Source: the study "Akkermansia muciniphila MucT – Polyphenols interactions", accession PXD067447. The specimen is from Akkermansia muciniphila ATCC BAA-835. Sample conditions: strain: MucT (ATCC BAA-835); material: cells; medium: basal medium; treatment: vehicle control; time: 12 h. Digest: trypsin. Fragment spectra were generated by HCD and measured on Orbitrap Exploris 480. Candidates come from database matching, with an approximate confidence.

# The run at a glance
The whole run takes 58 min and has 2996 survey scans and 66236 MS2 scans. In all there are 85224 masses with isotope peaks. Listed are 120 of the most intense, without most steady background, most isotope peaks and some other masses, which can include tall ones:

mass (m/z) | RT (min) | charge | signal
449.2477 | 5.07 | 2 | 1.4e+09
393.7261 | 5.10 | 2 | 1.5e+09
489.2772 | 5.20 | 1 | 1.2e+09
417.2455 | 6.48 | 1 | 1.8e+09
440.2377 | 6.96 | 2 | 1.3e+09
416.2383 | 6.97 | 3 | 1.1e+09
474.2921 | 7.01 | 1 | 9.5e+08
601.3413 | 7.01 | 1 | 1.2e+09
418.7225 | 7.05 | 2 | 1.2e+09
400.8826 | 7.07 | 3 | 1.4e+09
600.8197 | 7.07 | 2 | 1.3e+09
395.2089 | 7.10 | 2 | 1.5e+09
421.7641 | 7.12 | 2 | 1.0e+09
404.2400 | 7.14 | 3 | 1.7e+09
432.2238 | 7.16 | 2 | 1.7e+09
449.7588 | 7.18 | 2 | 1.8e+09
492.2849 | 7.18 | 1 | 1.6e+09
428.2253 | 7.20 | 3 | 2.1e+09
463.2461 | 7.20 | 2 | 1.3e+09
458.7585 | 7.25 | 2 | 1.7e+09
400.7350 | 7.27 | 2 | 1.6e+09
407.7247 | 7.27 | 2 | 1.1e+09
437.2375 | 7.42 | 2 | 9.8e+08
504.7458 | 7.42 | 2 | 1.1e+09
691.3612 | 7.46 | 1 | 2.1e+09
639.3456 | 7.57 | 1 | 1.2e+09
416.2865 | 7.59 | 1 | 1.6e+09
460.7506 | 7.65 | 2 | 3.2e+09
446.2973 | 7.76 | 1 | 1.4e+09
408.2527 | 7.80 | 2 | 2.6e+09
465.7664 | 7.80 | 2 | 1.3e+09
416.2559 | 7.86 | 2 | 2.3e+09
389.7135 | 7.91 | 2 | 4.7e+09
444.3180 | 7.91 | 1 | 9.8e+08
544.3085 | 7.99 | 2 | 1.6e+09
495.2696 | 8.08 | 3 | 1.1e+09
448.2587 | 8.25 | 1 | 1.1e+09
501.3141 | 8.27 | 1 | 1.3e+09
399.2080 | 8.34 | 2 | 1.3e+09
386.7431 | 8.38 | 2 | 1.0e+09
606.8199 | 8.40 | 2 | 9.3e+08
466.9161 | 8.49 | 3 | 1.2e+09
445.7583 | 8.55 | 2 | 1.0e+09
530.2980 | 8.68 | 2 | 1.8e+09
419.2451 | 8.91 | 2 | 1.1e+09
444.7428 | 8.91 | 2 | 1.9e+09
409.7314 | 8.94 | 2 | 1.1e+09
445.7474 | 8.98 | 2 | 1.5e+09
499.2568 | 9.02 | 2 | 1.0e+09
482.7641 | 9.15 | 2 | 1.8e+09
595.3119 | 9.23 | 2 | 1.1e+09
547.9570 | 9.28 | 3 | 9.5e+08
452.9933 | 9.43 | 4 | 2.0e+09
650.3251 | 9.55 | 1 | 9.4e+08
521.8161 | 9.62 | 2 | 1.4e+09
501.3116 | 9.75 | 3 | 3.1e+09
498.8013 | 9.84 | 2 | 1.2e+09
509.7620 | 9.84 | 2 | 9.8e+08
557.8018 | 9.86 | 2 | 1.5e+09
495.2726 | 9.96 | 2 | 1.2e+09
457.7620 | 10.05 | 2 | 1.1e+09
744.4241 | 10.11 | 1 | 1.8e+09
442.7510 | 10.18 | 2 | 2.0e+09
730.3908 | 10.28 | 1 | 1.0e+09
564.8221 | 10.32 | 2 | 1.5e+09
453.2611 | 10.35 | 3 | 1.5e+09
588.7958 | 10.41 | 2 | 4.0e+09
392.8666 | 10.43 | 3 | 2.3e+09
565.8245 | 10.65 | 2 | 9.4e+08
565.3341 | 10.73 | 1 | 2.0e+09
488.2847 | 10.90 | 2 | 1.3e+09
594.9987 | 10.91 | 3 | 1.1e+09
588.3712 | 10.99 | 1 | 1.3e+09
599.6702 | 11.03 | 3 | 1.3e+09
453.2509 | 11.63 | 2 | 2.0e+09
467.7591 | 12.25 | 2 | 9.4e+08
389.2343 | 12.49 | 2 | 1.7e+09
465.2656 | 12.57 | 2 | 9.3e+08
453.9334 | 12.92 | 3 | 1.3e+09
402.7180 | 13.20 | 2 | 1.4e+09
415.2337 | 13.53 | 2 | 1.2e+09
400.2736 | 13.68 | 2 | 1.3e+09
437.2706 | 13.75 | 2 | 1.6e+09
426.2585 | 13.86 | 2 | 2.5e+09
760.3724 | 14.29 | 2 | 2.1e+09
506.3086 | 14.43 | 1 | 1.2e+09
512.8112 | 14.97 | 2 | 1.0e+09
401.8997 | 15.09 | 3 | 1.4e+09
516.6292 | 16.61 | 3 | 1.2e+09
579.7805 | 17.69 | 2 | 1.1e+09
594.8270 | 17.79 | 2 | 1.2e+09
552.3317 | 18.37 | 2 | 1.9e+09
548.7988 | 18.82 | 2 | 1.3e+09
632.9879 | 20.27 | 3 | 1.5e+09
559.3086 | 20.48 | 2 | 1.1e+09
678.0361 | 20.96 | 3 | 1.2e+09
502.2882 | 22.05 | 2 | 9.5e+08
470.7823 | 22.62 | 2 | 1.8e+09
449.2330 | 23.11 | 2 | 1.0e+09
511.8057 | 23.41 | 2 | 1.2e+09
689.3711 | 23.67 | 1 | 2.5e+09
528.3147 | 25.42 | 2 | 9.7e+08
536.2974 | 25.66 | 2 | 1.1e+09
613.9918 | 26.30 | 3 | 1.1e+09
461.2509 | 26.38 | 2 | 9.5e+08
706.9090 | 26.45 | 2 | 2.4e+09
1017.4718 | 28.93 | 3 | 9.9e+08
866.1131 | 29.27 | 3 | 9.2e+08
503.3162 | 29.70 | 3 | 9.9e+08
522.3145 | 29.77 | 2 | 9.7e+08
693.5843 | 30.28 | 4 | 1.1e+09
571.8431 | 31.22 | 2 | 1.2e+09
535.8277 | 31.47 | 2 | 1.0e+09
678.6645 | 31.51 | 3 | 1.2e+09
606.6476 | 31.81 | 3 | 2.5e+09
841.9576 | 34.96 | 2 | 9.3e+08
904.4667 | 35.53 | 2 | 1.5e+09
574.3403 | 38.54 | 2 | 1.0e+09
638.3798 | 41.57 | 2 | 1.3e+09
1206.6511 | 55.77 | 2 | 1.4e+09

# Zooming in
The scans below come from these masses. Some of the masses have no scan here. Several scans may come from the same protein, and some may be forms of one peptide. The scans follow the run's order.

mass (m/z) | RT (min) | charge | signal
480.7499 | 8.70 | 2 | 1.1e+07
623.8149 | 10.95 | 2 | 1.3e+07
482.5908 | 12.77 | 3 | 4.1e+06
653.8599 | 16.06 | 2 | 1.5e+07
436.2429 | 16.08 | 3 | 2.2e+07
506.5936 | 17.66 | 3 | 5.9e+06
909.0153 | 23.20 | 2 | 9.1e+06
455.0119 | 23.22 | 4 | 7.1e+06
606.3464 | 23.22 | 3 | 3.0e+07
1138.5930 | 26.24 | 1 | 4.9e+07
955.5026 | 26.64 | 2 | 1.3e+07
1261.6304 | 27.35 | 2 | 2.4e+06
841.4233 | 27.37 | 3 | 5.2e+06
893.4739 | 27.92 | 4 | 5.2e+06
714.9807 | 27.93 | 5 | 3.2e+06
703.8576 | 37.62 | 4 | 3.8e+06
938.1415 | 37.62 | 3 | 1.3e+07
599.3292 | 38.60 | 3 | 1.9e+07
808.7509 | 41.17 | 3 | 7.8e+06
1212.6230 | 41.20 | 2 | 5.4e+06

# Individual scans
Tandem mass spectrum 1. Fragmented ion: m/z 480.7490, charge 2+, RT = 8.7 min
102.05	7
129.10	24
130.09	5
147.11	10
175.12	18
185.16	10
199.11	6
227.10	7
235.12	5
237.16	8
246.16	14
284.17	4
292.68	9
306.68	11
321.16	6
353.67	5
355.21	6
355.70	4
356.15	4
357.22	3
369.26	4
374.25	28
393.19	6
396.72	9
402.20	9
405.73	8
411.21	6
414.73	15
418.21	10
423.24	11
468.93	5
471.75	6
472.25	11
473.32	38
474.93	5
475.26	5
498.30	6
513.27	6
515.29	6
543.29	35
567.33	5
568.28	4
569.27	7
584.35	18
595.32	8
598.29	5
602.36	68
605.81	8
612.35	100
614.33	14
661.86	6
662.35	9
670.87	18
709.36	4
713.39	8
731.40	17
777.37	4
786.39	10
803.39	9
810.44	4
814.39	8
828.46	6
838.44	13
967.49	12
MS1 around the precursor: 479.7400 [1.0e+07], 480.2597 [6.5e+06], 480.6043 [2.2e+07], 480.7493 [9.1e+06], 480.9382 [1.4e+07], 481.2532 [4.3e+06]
Peak labels:
* 147.11 = y1
* 321.16 = y2
* 418.21 = y3
* 423.24 = y7(2+)
* 472.25 = b4
* 543.29 = b5
* 814.39 = b7
* 129.10 = y1-H2O
* 130.09 = y1-NH3
* 357.22 = a3
* 515.29 = a5
* 786.39 = a7
* 471.75 = parent-H2O(2+)
Peptide: DRLSAPC[Propionamide]K
Chance of being right: 0.45
Alternative assignments: DRISAPC[Propionamide]K (confidence 0.45)
The sequence fits with Ile and with Leu.

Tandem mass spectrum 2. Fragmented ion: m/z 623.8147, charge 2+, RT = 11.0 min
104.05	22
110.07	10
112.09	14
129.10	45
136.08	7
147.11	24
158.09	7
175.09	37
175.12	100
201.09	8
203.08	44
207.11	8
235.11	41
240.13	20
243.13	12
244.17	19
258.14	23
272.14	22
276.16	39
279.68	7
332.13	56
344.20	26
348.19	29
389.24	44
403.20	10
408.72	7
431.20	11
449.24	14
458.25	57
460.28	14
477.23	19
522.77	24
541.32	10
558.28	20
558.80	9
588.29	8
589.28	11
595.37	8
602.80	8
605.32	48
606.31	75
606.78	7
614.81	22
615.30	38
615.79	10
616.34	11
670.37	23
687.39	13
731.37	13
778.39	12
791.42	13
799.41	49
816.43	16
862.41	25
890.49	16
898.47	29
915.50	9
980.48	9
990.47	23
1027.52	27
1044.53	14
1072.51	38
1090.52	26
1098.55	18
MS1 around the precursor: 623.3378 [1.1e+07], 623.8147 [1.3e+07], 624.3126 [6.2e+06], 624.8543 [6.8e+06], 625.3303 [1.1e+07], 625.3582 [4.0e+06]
Peak labels:
* 175.12 = y1
* 687.39 = y5
* 344.20 = y5(2+)
* 816.43 = y6
* 408.72 = y6(2+)
* 915.50 = y7
* 458.25 = y7(2+)
* 522.77 = y8(2+)
* 203.08 = b2
* 332.13 = b3
* 431.20 = b4
* 1072.51 = b9
* 158.09 = y1-NH3
* 541.32 = y4-NH3
* 670.37 = y5-NH3
* 799.41 = y6-NH3
* 898.47 = y7-NH3
* 1027.52 = y8-NH3
* 1098.55 = y9-NH3
* 175.09 = a2
* 403.20 = a4
* 614.81 = parent-H2O(2+)
* 615.30 = parent-NH3(2+)
* 201.09 = internal AE
* 104.05 = Imm-M
* 112.09 = Imm-R-NH3
Peptide: MAEVEEQVRR
Chance of being right: 0.99
Probably co-isolated: EKQMDLEQAR/2 at m/z 624.31, with b2 258.14, y5 616.34, y6 731.37, y7 862.41, y8 990.47

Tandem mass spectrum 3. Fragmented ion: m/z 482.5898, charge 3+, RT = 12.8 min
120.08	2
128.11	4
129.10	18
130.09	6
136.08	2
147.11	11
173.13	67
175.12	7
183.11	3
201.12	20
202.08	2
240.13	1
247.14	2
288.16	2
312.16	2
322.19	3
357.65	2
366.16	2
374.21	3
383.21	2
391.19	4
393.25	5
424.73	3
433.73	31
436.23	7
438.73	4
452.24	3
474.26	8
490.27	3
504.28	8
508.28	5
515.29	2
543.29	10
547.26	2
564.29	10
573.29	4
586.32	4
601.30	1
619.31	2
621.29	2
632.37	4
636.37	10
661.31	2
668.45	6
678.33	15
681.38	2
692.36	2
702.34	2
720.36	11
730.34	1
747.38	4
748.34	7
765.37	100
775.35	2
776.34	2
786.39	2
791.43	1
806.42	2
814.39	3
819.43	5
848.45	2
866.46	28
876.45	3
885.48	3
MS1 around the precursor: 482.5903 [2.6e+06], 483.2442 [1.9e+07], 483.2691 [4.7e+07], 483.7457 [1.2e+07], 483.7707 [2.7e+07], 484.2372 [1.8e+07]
Peak labels:
* 175.12 = y1
* 391.19 = y3
* 504.28 = y4
* 632.37 = y5
* 806.42 = y6
* 452.24 = y7(2+)
* 543.29 = b5
* 814.39 = b7
* 312.16 = b6-NH3(2+)
* 515.29 = a5
* 786.39 = a7
Peptide: DRLSAPC[Propionamide]KITDR
Chance of being right: 0.20
Alternative assignments: DRISAPC[Propionamide]KITDR (confidence 0.20); other (confidence 0.60)
The sequence fits with Ile and with Leu.

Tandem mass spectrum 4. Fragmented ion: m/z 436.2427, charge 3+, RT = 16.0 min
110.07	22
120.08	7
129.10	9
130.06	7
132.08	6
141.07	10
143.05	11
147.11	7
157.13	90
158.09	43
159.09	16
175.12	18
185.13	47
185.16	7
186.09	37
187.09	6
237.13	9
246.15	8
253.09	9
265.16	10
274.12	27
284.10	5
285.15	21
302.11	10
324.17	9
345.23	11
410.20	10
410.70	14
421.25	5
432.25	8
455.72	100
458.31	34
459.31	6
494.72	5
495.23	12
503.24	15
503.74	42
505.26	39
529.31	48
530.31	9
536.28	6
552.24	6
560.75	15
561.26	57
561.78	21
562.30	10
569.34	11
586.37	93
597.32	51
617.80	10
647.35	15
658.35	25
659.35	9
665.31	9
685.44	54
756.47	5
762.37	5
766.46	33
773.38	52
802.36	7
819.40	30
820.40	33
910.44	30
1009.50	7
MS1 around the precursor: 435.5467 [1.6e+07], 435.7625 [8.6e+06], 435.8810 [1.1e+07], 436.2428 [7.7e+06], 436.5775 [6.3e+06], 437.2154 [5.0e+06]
Peak labels:
* 175.12 = y1
* 432.25 = y4
* 529.31 = y5
* 265.16 = y5(2+)
* 658.35 = y6
* 773.38 = y7
* 910.44 = y8
* 455.72 = y8(2+)
* 1009.50 = y9
* 505.26 = y9(2+)
* 597.32 = y11(2+)
* 185.13 = b2
* 158.09 = y1-NH3
* 157.13 = a2
* 237.13 = internal VH
* 253.09 = internal HD
* 421.25 = internal AIVH
* 110.07 = Imm-H
Peptide: IAIVHDEPGVTR
Chance of being right: 0.99

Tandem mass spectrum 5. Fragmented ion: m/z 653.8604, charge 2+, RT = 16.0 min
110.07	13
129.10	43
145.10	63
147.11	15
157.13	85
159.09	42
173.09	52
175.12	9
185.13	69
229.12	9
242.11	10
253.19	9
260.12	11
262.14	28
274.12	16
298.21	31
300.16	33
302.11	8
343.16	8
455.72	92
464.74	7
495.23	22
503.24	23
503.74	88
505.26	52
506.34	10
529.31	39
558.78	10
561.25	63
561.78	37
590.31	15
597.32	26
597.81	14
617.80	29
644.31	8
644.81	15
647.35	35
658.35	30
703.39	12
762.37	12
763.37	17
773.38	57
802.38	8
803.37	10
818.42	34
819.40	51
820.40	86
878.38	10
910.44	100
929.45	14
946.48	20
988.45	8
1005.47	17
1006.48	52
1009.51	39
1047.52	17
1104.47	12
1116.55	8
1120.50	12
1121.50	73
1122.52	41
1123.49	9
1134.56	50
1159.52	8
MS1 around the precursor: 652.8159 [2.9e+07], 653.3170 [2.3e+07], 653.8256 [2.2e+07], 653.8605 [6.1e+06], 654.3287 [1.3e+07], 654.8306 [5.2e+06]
Same neutral mass as scan 4, at another charge and at about the same time. Recurring here: scan 4's y5, y6, y7, y8, y8(2+), y9, y9(2+) and y11(2+).
Peak labels:
* 175.12 = y1
* 529.31 = y5
* 658.35 = y6
* 773.38 = y7
* 910.44 = y8
* 455.72 = y8(2+)
* 1009.51 = y9
* 505.26 = y9(2+)
* 597.32 = y11(2+)
* 185.13 = b2
* 298.21 = b3
* 157.13 = a2
* 110.07 = Imm-H
Peptide: IAIVHDEPGVTR
Chance of being right: 0.99
Probably co-isolated: ALDWGDSRQEK/2 at m/z 652.82, with y1 147.11, b3 300.16, y5 647.35, y6 762.37, y7 819.40, y9 1120.50

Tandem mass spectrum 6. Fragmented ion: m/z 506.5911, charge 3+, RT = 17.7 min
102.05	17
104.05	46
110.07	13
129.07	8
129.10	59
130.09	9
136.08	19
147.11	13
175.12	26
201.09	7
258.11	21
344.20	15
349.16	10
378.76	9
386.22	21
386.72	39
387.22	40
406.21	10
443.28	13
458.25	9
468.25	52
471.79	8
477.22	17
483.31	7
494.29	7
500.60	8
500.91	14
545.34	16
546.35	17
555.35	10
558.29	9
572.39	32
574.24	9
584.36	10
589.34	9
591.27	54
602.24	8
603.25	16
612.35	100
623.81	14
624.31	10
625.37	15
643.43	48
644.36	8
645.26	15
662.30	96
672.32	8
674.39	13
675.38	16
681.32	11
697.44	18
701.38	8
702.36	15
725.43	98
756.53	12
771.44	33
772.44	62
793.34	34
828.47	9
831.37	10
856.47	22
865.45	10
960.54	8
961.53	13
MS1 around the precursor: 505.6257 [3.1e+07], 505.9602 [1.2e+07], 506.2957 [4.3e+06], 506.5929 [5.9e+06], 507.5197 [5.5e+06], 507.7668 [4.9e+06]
Compared with scan 2, this peptide measures about 271.14 Da heavier. The peaks in common include that scan's y1, y5(2+) and y7(2+). Moved by the same mass: scan 2's b3 to 603.25 (b5 here).
Peak labels:
* 175.12 = y1
* 344.20 = y5(2+)
* 458.25 = y7(2+)
* 558.29 = y9(2+)
* 623.81 = y10(2+)
* 468.25 = y11(3+)
* 603.25 = b5
* 831.37 = b7
* 672.32 = b11(2+)
* 500.91 = parent-NH3(3+)
* 102.05 = Imm-E
* 104.05 = Imm-M
Peptide: DRMAEVEEQVRR
Chance of being right: 0.90

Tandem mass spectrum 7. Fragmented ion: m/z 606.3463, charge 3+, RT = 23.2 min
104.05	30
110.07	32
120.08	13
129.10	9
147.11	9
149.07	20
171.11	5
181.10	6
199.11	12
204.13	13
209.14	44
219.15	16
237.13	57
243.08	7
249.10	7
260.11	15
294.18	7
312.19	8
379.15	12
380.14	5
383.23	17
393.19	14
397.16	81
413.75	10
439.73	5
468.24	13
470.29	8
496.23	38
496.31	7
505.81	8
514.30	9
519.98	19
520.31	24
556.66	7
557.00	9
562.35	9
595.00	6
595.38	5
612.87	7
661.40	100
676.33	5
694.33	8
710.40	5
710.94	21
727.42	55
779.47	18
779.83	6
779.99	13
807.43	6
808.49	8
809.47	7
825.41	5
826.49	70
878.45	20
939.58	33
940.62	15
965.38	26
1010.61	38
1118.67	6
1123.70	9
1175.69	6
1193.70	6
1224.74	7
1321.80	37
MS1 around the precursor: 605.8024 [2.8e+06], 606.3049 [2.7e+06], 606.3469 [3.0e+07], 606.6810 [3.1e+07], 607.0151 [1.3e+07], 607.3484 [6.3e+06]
Peak labels:
* 147.11 = y1
* 204.13 = y2
* 514.30 = y5
* 727.42 = y7
* 826.49 = y8
* 413.75 = y8(2+)
* 939.58 = y9
* 470.29 = y9(2+)
* 1010.61 = y10
* 505.81 = y10(2+)
* 1123.70 = y11
* 562.35 = y11(2+)
* 1224.74 = y12
* 612.87 = y12(2+)
* 1321.80 = y13
* 661.40 = y13(2+)
* 710.94 = y14(2+)
* 779.47 = y15(2+)
* 519.98 = y15(3+)
* 260.11 = b2
* 397.16 = b3
* 496.23 = b4
* 694.33 = b6
* 878.45 = b8
* 439.73 = b8(2+)
* 129.10 = y1-H2O
* 710.40 = y7-NH3
* 243.08 = b2-NH3
* 379.15 = b3-H2O
* 380.14 = b3-NH3
* 468.24 = a4
* 171.11 = internal PT-CO
* 181.10 = internal PT-H2O
* 199.11 = internal PT
* 209.14 = internal HV-CO
* 237.13 = internal HV
* 294.18 = internal PTI-H2O
* 312.19 = internal PTI
* 383.23 = internal PTIA
* 496.31 = internal PTIAI
* 104.05 = Imm-M
* 110.07 = Imm-H
* 520.31 = y15(3+) isotope
Peptide: MQHVPTIAIVGRPNVGK
Chance of being right: 0.99

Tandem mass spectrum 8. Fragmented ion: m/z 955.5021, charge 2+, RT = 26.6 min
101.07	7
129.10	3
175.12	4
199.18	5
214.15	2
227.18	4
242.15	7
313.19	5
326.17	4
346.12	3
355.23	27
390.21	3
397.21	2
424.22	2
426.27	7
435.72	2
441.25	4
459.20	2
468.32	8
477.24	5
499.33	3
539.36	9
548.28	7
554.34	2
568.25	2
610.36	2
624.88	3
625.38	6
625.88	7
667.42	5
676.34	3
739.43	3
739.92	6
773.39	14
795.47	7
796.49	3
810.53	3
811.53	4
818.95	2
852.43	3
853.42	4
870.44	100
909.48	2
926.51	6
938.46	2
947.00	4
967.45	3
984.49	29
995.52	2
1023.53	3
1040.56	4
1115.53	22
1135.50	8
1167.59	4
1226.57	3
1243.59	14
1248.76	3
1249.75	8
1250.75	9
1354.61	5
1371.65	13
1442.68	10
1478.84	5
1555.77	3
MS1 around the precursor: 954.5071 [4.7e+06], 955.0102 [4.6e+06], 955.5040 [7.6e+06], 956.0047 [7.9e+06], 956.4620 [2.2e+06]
Peak labels:
* 175.12 = y1
* 390.21 = y4
* 477.24 = y5
* 548.28 = y6
* 676.34 = y8
* 773.39 = y9
* 870.44 = y10
* 435.72 = y10(2+)
* 984.49 = y11
* 1115.53 = y12
* 1243.59 = y13
* 1371.65 = y14
* 1442.68 = y15
* 1555.77 = y16
* 227.18 = b2
* 355.23 = b3
* 468.32 = b4
* 539.36 = b5
* 667.42 = b6
* 795.47 = b7
* 926.51 = b8
* 1040.56 = b9
* 852.43 = y10-H2O
* 853.42 = y10-NH3
* 1226.57 = y13-NH3
* 1354.61 = y14-NH3
* 909.48 = b8-NH3
* 1023.53 = b9-NH3
* 199.18 = a2
* 947.00 = parent-NH3(2+)
* 214.15 = internal IQ-CO
* 242.15 = internal IQ
* 313.19 = internal QLA
* 426.27 = internal IQLA
* 441.25 = internal QLAQ
* 459.20 = internal AQQM
* 101.07 = Imm-Q
Peptide: LIQLAQQMNPPGAASGSAR
Chance of being right: 0.99

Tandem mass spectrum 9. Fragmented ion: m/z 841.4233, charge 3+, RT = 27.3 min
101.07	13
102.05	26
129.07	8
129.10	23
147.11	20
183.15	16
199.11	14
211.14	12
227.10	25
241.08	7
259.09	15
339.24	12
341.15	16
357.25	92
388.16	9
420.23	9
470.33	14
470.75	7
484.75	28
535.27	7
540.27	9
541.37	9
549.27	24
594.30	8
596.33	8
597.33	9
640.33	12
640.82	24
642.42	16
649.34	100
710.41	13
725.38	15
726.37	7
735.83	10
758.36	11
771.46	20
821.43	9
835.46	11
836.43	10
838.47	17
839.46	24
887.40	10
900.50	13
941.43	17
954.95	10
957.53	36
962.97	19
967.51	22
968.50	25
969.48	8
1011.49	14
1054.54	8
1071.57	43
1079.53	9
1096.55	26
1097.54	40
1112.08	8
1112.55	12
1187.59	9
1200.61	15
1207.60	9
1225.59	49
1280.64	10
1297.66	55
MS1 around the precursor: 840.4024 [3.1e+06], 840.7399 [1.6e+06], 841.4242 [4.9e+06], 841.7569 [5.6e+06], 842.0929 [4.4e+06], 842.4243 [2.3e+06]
Peak labels:
* 147.11 = y1
* 357.25 = y3
* 470.33 = y4
* 541.37 = y5
* 642.42 = y6
* 771.46 = y7
* 900.50 = y8
* 957.53 = y9
* 1071.57 = y10
* 1200.61 = y11
* 1297.66 = y12
* 649.34 = y12(2+)
* 129.07 = b2
* 725.38 = b7
* 838.47 = b8
* 967.51 = b9
* 1096.55 = b10
* 1225.59 = b11
* 129.10 = y1-H2O
* 470.75 = y9-NH3(2+)
* 1054.54 = y10-NH3
* 1280.64 = y12-NH3
* 640.33 = y12-H2O(2+)
* 640.82 = y12-NH3(2+)
* 954.95 = y17-H2O(2+)
* 1079.53 = b10-NH3
* 540.27 = b10-NH3(2+)
* 101.07 = a2
* 183.15 = internal PL-CO
* 199.11 = internal EP-CO
* 211.14 = internal PL
* 227.10 = internal EP
* 241.08 = internal EE-H2O
* 259.09 = internal EE
* 341.15 = internal PEN
* 710.41 = internal PLKEEL
* 102.05 = Imm-E
Peptide: GAPLKEELEEEPENGEETALPIK
Chance of being right: 0.99

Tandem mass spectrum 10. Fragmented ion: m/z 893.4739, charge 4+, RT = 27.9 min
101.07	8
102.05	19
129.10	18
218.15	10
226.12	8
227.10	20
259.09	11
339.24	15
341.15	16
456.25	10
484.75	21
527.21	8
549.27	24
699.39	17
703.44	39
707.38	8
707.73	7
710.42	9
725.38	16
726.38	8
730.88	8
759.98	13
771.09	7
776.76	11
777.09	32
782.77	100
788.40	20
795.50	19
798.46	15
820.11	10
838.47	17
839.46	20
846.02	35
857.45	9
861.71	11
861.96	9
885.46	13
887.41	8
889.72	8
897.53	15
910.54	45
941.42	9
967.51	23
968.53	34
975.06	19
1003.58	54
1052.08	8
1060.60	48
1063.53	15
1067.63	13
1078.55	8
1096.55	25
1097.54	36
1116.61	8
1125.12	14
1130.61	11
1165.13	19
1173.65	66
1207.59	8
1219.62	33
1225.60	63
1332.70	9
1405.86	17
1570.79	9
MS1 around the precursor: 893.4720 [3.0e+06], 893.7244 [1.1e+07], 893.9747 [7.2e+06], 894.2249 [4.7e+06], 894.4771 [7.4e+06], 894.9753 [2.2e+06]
Relative to scan 9, the neutral mass is about 1048.62 Da heavier. Recurring here: scan 9's b7, b8, b9, b10 and b11. Shifted by that mass, divided by the ion's charge: scan 9's y3 to 1405.86 (y14 here), y12(2+) to 1173.65 (y23(2+) here).
Peak labels:
* 699.39 = y7
* 798.46 = y8
* 897.53 = y9
* 1067.63 = y11
* 1405.86 = y14
* 703.44 = y14(2+)
* 759.98 = y15(2+)
* 795.50 = y16(2+)
* 846.02 = y17(2+)
* 910.54 = y18(2+)
* 975.06 = y19(2+)
* 1003.58 = y20(2+)
* 1060.60 = y21(2+)
* 1125.12 = y22(2+)
* 1173.65 = y23(2+)
* 782.77 = y23(3+)
* 226.12 = b3
* 725.38 = b7
* 838.47 = b8
* 967.51 = b9
* 1096.55 = b10
* 1225.60 = b11
* 129.10 = y1-H2O
* 1052.08 = y21-NH3(2+)
* 1116.61 = y22-NH3(2+)
* 1165.13 = y23-NH3(2+)
* 1207.59 = b11-H2O
* 101.07 = a2
* 227.10 = internal EP
* 259.09 = internal EE
* 339.24 = internal PLK
* 341.15 = internal PEN
* 527.21 = internal PENGE
* 102.05 = Imm-E
Peptide: GAPLKEELEEEPENGEETALPIKVAVVGRPNAGK
Chance of being right: 0.99

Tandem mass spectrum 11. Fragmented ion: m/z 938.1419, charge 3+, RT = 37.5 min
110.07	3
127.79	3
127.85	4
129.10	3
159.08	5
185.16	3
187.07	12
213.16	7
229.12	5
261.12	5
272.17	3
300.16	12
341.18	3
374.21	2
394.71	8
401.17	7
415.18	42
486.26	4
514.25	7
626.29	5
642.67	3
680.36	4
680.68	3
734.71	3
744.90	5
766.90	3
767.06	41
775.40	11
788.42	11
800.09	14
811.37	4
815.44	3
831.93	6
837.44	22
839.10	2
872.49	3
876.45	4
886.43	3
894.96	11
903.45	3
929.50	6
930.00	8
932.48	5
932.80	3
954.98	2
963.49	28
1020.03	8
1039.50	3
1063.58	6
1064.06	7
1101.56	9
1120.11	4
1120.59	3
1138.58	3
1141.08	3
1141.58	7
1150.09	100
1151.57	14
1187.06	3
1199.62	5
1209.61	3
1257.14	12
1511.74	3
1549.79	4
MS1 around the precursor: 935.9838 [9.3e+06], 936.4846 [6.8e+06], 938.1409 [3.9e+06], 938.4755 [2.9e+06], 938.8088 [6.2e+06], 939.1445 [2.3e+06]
Peak labels:
* 272.17 = y2
* 788.42 = y7
* 394.71 = y7(2+)
* 903.45 = y8
* 744.90 = y13(2+)
* 837.44 = y15(2+)
* 894.96 = y16(2+)
* 963.49 = y17(2+)
* 1020.03 = y18(2+)
* 1101.56 = y19(2+)
* 1150.09 = y20(2+)
* 1199.62 = y21(2+)
* 1257.14 = y22(2+)
* 187.07 = b2
* 300.16 = b3
* 415.18 = b4
* 514.25 = b5
* 954.98 = y17-NH3(2+)
* 1141.08 = y20-H2O(2+)
* 1141.58 = y20-NH3(2+)
* 159.08 = a2
* 486.26 = a5
* 185.16 = internal VL-CO
* 213.16 = internal VL
* 229.12 = internal ID
* 261.12 = internal PY
* 374.21 = internal PYL
* 626.29 = internal PYLHD
* 110.07 = Imm-H
Peptide: DAIDVPYLHDGQPYVLIDTAGMRPR
Chance of being right: 0.99

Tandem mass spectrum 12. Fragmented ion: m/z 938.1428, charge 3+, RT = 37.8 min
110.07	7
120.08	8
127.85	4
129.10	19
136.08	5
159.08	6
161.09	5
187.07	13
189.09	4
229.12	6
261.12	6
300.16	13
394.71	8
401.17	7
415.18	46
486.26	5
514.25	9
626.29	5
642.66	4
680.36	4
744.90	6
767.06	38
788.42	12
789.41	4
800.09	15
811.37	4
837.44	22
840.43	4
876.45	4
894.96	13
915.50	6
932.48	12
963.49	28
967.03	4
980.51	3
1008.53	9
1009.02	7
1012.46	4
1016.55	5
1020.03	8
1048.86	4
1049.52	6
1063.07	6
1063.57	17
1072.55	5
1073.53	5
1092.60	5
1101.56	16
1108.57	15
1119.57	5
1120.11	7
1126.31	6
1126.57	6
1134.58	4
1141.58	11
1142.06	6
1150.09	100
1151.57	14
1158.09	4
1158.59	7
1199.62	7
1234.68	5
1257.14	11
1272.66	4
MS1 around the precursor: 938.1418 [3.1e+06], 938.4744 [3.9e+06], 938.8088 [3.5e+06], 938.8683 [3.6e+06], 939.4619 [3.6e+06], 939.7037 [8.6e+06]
The same precursor as scan 11 and at about the same time. The peaks in common include that scan's y15(2+), y16(2+), y17(2+), y18(2+), y19(2+), y20(2+), y21(2+) and y22(2+).
Peak labels:
* 788.42 = y7
* 394.71 = y7(2+)
* 744.90 = y13(2+)
* 837.44 = y15(2+)
* 894.96 = y16(2+)
* 963.49 = y17(2+)
* 1020.03 = y18(2+)
* 1101.56 = y19(2+)
* 1150.09 = y20(2+)
* 1199.62 = y21(2+)
* 1257.14 = y22(2+)
* 187.07 = b2
* 300.16 = b3
* 415.18 = b4
* 514.25 = b5
* 1141.58 = y20-NH3(2+)
* 159.08 = a2
* 486.26 = a5
* 229.12 = internal ID
* 261.12 = internal PY
* 626.29 = internal PYLHD
* 110.07 = Imm-H
* 136.08 = Imm-Y
Peptide: DAIDVPYLHDGQPYVLIDTAGMRPR
Chance of being right: 0.99

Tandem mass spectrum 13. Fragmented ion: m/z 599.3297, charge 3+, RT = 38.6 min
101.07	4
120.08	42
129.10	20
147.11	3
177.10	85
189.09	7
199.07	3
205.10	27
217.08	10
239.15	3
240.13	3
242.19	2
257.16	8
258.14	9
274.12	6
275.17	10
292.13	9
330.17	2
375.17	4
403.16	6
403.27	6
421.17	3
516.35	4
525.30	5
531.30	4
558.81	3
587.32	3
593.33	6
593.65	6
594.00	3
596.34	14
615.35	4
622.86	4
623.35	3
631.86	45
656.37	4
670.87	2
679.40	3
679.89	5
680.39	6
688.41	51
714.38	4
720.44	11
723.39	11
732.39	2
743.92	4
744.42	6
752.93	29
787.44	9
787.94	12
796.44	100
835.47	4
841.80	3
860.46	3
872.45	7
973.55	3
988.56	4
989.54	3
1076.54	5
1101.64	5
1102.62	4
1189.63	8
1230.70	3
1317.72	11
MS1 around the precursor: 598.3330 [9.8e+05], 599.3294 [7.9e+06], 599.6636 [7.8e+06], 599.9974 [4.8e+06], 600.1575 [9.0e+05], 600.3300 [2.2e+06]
Peak labels:
* 147.11 = y1
* 275.17 = y2
* 403.27 = y3
* 516.35 = y4
* 720.44 = y6
* 835.47 = y7
* 596.34 = y10(2+)
* 631.86 = y11(2+)
* 688.41 = y12(2+)
* 752.93 = y13(2+)
* 796.44 = y14(2+)
* 531.30 = y14(3+)
* 205.10 = b2
* 292.13 = b3
* 421.17 = b4
* 1076.54 = b10
* 129.10 = y1-H2O
* 257.16 = y2-H2O
* 258.14 = y2-NH3
* 622.86 = y11-H2O(2+)
* 623.35 = y11-NH3(2+)
* 679.40 = y12-H2O(2+)
* 679.89 = y12-NH3(2+)
* 743.92 = y13-H2O(2+)
* 787.44 = y14-H2O(2+)
* 787.94 = y14-NH3(2+)
* 274.12 = b3-H2O
* 403.16 = b4-H2O
* 177.10 = a2
* 593.33 = parent-H2O(3+)
* 593.65 = parent-NH3(3+)
* 189.09 = internal SE-CO
* 199.07 = internal SE-H2O
* 217.08 = internal SE
* 242.19 = internal LK
* 330.17 = internal SEL
* 101.07 = Imm-Q
* 120.08 = Imm-F
* 680.39 = y12-NH3(2+) isotope
* 744.42 = y13-H2O(2+) isotope
Peptide: GFSELASRLDGFLKQK
Chance of being right: 0.99

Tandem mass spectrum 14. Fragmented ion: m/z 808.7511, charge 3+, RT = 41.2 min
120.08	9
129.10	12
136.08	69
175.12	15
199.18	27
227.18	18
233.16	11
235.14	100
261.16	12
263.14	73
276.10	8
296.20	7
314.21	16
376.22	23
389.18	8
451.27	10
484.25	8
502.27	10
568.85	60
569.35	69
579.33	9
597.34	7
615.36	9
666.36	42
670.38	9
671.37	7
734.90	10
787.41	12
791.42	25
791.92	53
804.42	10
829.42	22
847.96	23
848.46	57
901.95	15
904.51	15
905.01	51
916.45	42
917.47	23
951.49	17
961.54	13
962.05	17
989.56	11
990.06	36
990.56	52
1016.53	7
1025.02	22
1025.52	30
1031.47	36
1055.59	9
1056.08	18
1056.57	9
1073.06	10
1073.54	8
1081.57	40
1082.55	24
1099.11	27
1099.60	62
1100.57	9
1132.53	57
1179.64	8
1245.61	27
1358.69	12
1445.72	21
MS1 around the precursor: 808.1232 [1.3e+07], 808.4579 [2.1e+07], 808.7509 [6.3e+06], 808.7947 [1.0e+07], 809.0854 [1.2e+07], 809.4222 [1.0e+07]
Peak labels:
* 175.12 = y1
* 451.27 = y3
* 579.33 = y4
* 666.36 = y5
* 829.42 = y6
* 916.45 = y7
* 1031.47 = y8
* 1132.53 = y9
* 1245.61 = y10
* 1358.69 = y11
* 1445.72 = y12
* 787.41 = y13(2+)
* 901.95 = y15(2+)
* 951.49 = y16(2+)
* 1025.02 = y17(2+)
* 1081.57 = y18(2+)
* 263.14 = b2
* 376.22 = b3
* 1179.64 = b10
* 1073.06 = y18-NH3(2+)
* 235.14 = a2
* 199.18 = internal LL-CO
* 227.18 = internal LL
* 233.16 = internal LF-CO
* 261.16 = internal LF
* 296.20 = internal SLL-H2O
* 314.21 = internal SLL
* 120.08 = Imm-F
* 136.08 = Imm-Y
* 1025.52 = y17(2+) isotope
Peptide: YVLFVNDKSLLTDSYSQYLR
Chance of being right: 0.99

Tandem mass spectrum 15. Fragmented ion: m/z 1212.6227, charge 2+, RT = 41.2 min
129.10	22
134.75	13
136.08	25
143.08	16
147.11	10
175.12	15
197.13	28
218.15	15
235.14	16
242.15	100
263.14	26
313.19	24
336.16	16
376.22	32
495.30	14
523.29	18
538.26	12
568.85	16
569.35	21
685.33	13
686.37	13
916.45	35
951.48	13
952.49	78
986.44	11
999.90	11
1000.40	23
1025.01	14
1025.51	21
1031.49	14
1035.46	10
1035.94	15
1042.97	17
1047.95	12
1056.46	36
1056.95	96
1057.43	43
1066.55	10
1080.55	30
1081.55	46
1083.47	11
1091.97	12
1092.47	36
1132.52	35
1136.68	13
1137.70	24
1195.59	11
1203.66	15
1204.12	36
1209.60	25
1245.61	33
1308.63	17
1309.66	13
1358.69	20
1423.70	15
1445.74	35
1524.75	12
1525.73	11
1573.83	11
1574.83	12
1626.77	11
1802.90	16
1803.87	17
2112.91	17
The same neutral mass as scan 14, at another charge and at about the same time. Shared peaks include scan 14's y8, y9, y10, y11, y12, y16(2+), y17(2+) and y18(2+).
Peak labels:
* 175.12 = y1
* 916.45 = y7
* 1031.49 = y8
* 1132.52 = y9
* 1245.61 = y10
* 1358.69 = y11
* 1445.74 = y12
* 1573.83 = y13
* 1802.90 = y15
* 951.48 = y16(2+)
* 1025.01 = y17(2+)
* 1081.55 = y18(2+)
* 263.14 = b2
* 376.22 = b3
* 523.29 = b4
* 1066.55 = b9
* 235.14 = a2
* 495.30 = a4
* 1204.12 = parent-NH3(2+)
* 136.08 = Imm-Y
* 1025.51 = y17(2+) isotope
* 1574.83 = y13 isotope
Peptide: YVLFVNDKSLLTDSYSQYLR
Chance of being right: 0.99
Probably co-isolated: TAYFNTTTTDVEGAPGLFFESR/2 at m/z 1212.57, with b3 336.16, y4 538.26, y5 685.33, y8 952.49, y10 1080.55, y11 1209.60

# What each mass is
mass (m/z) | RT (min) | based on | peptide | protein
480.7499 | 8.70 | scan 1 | DRLSAPC[Propionamide]K (I or L uncertain) | der
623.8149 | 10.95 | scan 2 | MAEVEEQVRR | der
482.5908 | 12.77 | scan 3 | DRLSAPC[Propionamide]KITDR (only a guess) | der, if the peptide is right
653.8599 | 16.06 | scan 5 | IAIVHDEPGVTR | der
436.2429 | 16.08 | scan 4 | IAIVHDEPGVTR | der
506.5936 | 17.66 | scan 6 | DRMAEVEEQVRR | der
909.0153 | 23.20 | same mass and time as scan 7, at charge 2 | MQHVPTIAIVGRPNVGK | der
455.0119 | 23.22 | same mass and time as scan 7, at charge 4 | MQHVPTIAIVGRPNVGK | der
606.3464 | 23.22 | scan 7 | MQHVPTIAIVGRPNVGK | der
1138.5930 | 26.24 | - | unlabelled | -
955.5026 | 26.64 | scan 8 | LIQLAQQMNPPGAASGSAR | der
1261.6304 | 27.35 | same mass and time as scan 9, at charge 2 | GAPLKEELEEEPENGEETALPIK | der
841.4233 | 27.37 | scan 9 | GAPLKEELEEEPENGEETALPIK | der
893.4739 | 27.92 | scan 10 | GAPLKEELEEEPENGEETALPIKVAVVGRPNAGK | der
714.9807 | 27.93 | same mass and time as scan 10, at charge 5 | GAPLKEELEEEPENGEETALPIKVAVVGRPNAGK | der
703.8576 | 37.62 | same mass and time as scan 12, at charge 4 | DAIDVPYLHDGQPYVLIDTAGMRPR | der
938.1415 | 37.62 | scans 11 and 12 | DAIDVPYLHDGQPYVLIDTAGMRPR | der
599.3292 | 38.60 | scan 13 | GFSELASRLDGFLKQK | der
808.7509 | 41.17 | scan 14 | YVLFVNDKSLLTDSYSQYLR | der
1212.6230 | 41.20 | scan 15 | YVLFVNDKSLLTDSYSQYLR | der

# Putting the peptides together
- Scans 1, 2, 4, 5, 6, 7, 8, 9, 10, 11, 12, 13, 14 and 15: 11 peptides of GTPase Der (der, B2UMV5). These scans cover residues 1-17, 29-48, 153-202, 226-250, 321-332, 379-397 and 420-439 of its 464 residues. Scan 3 may belong here too.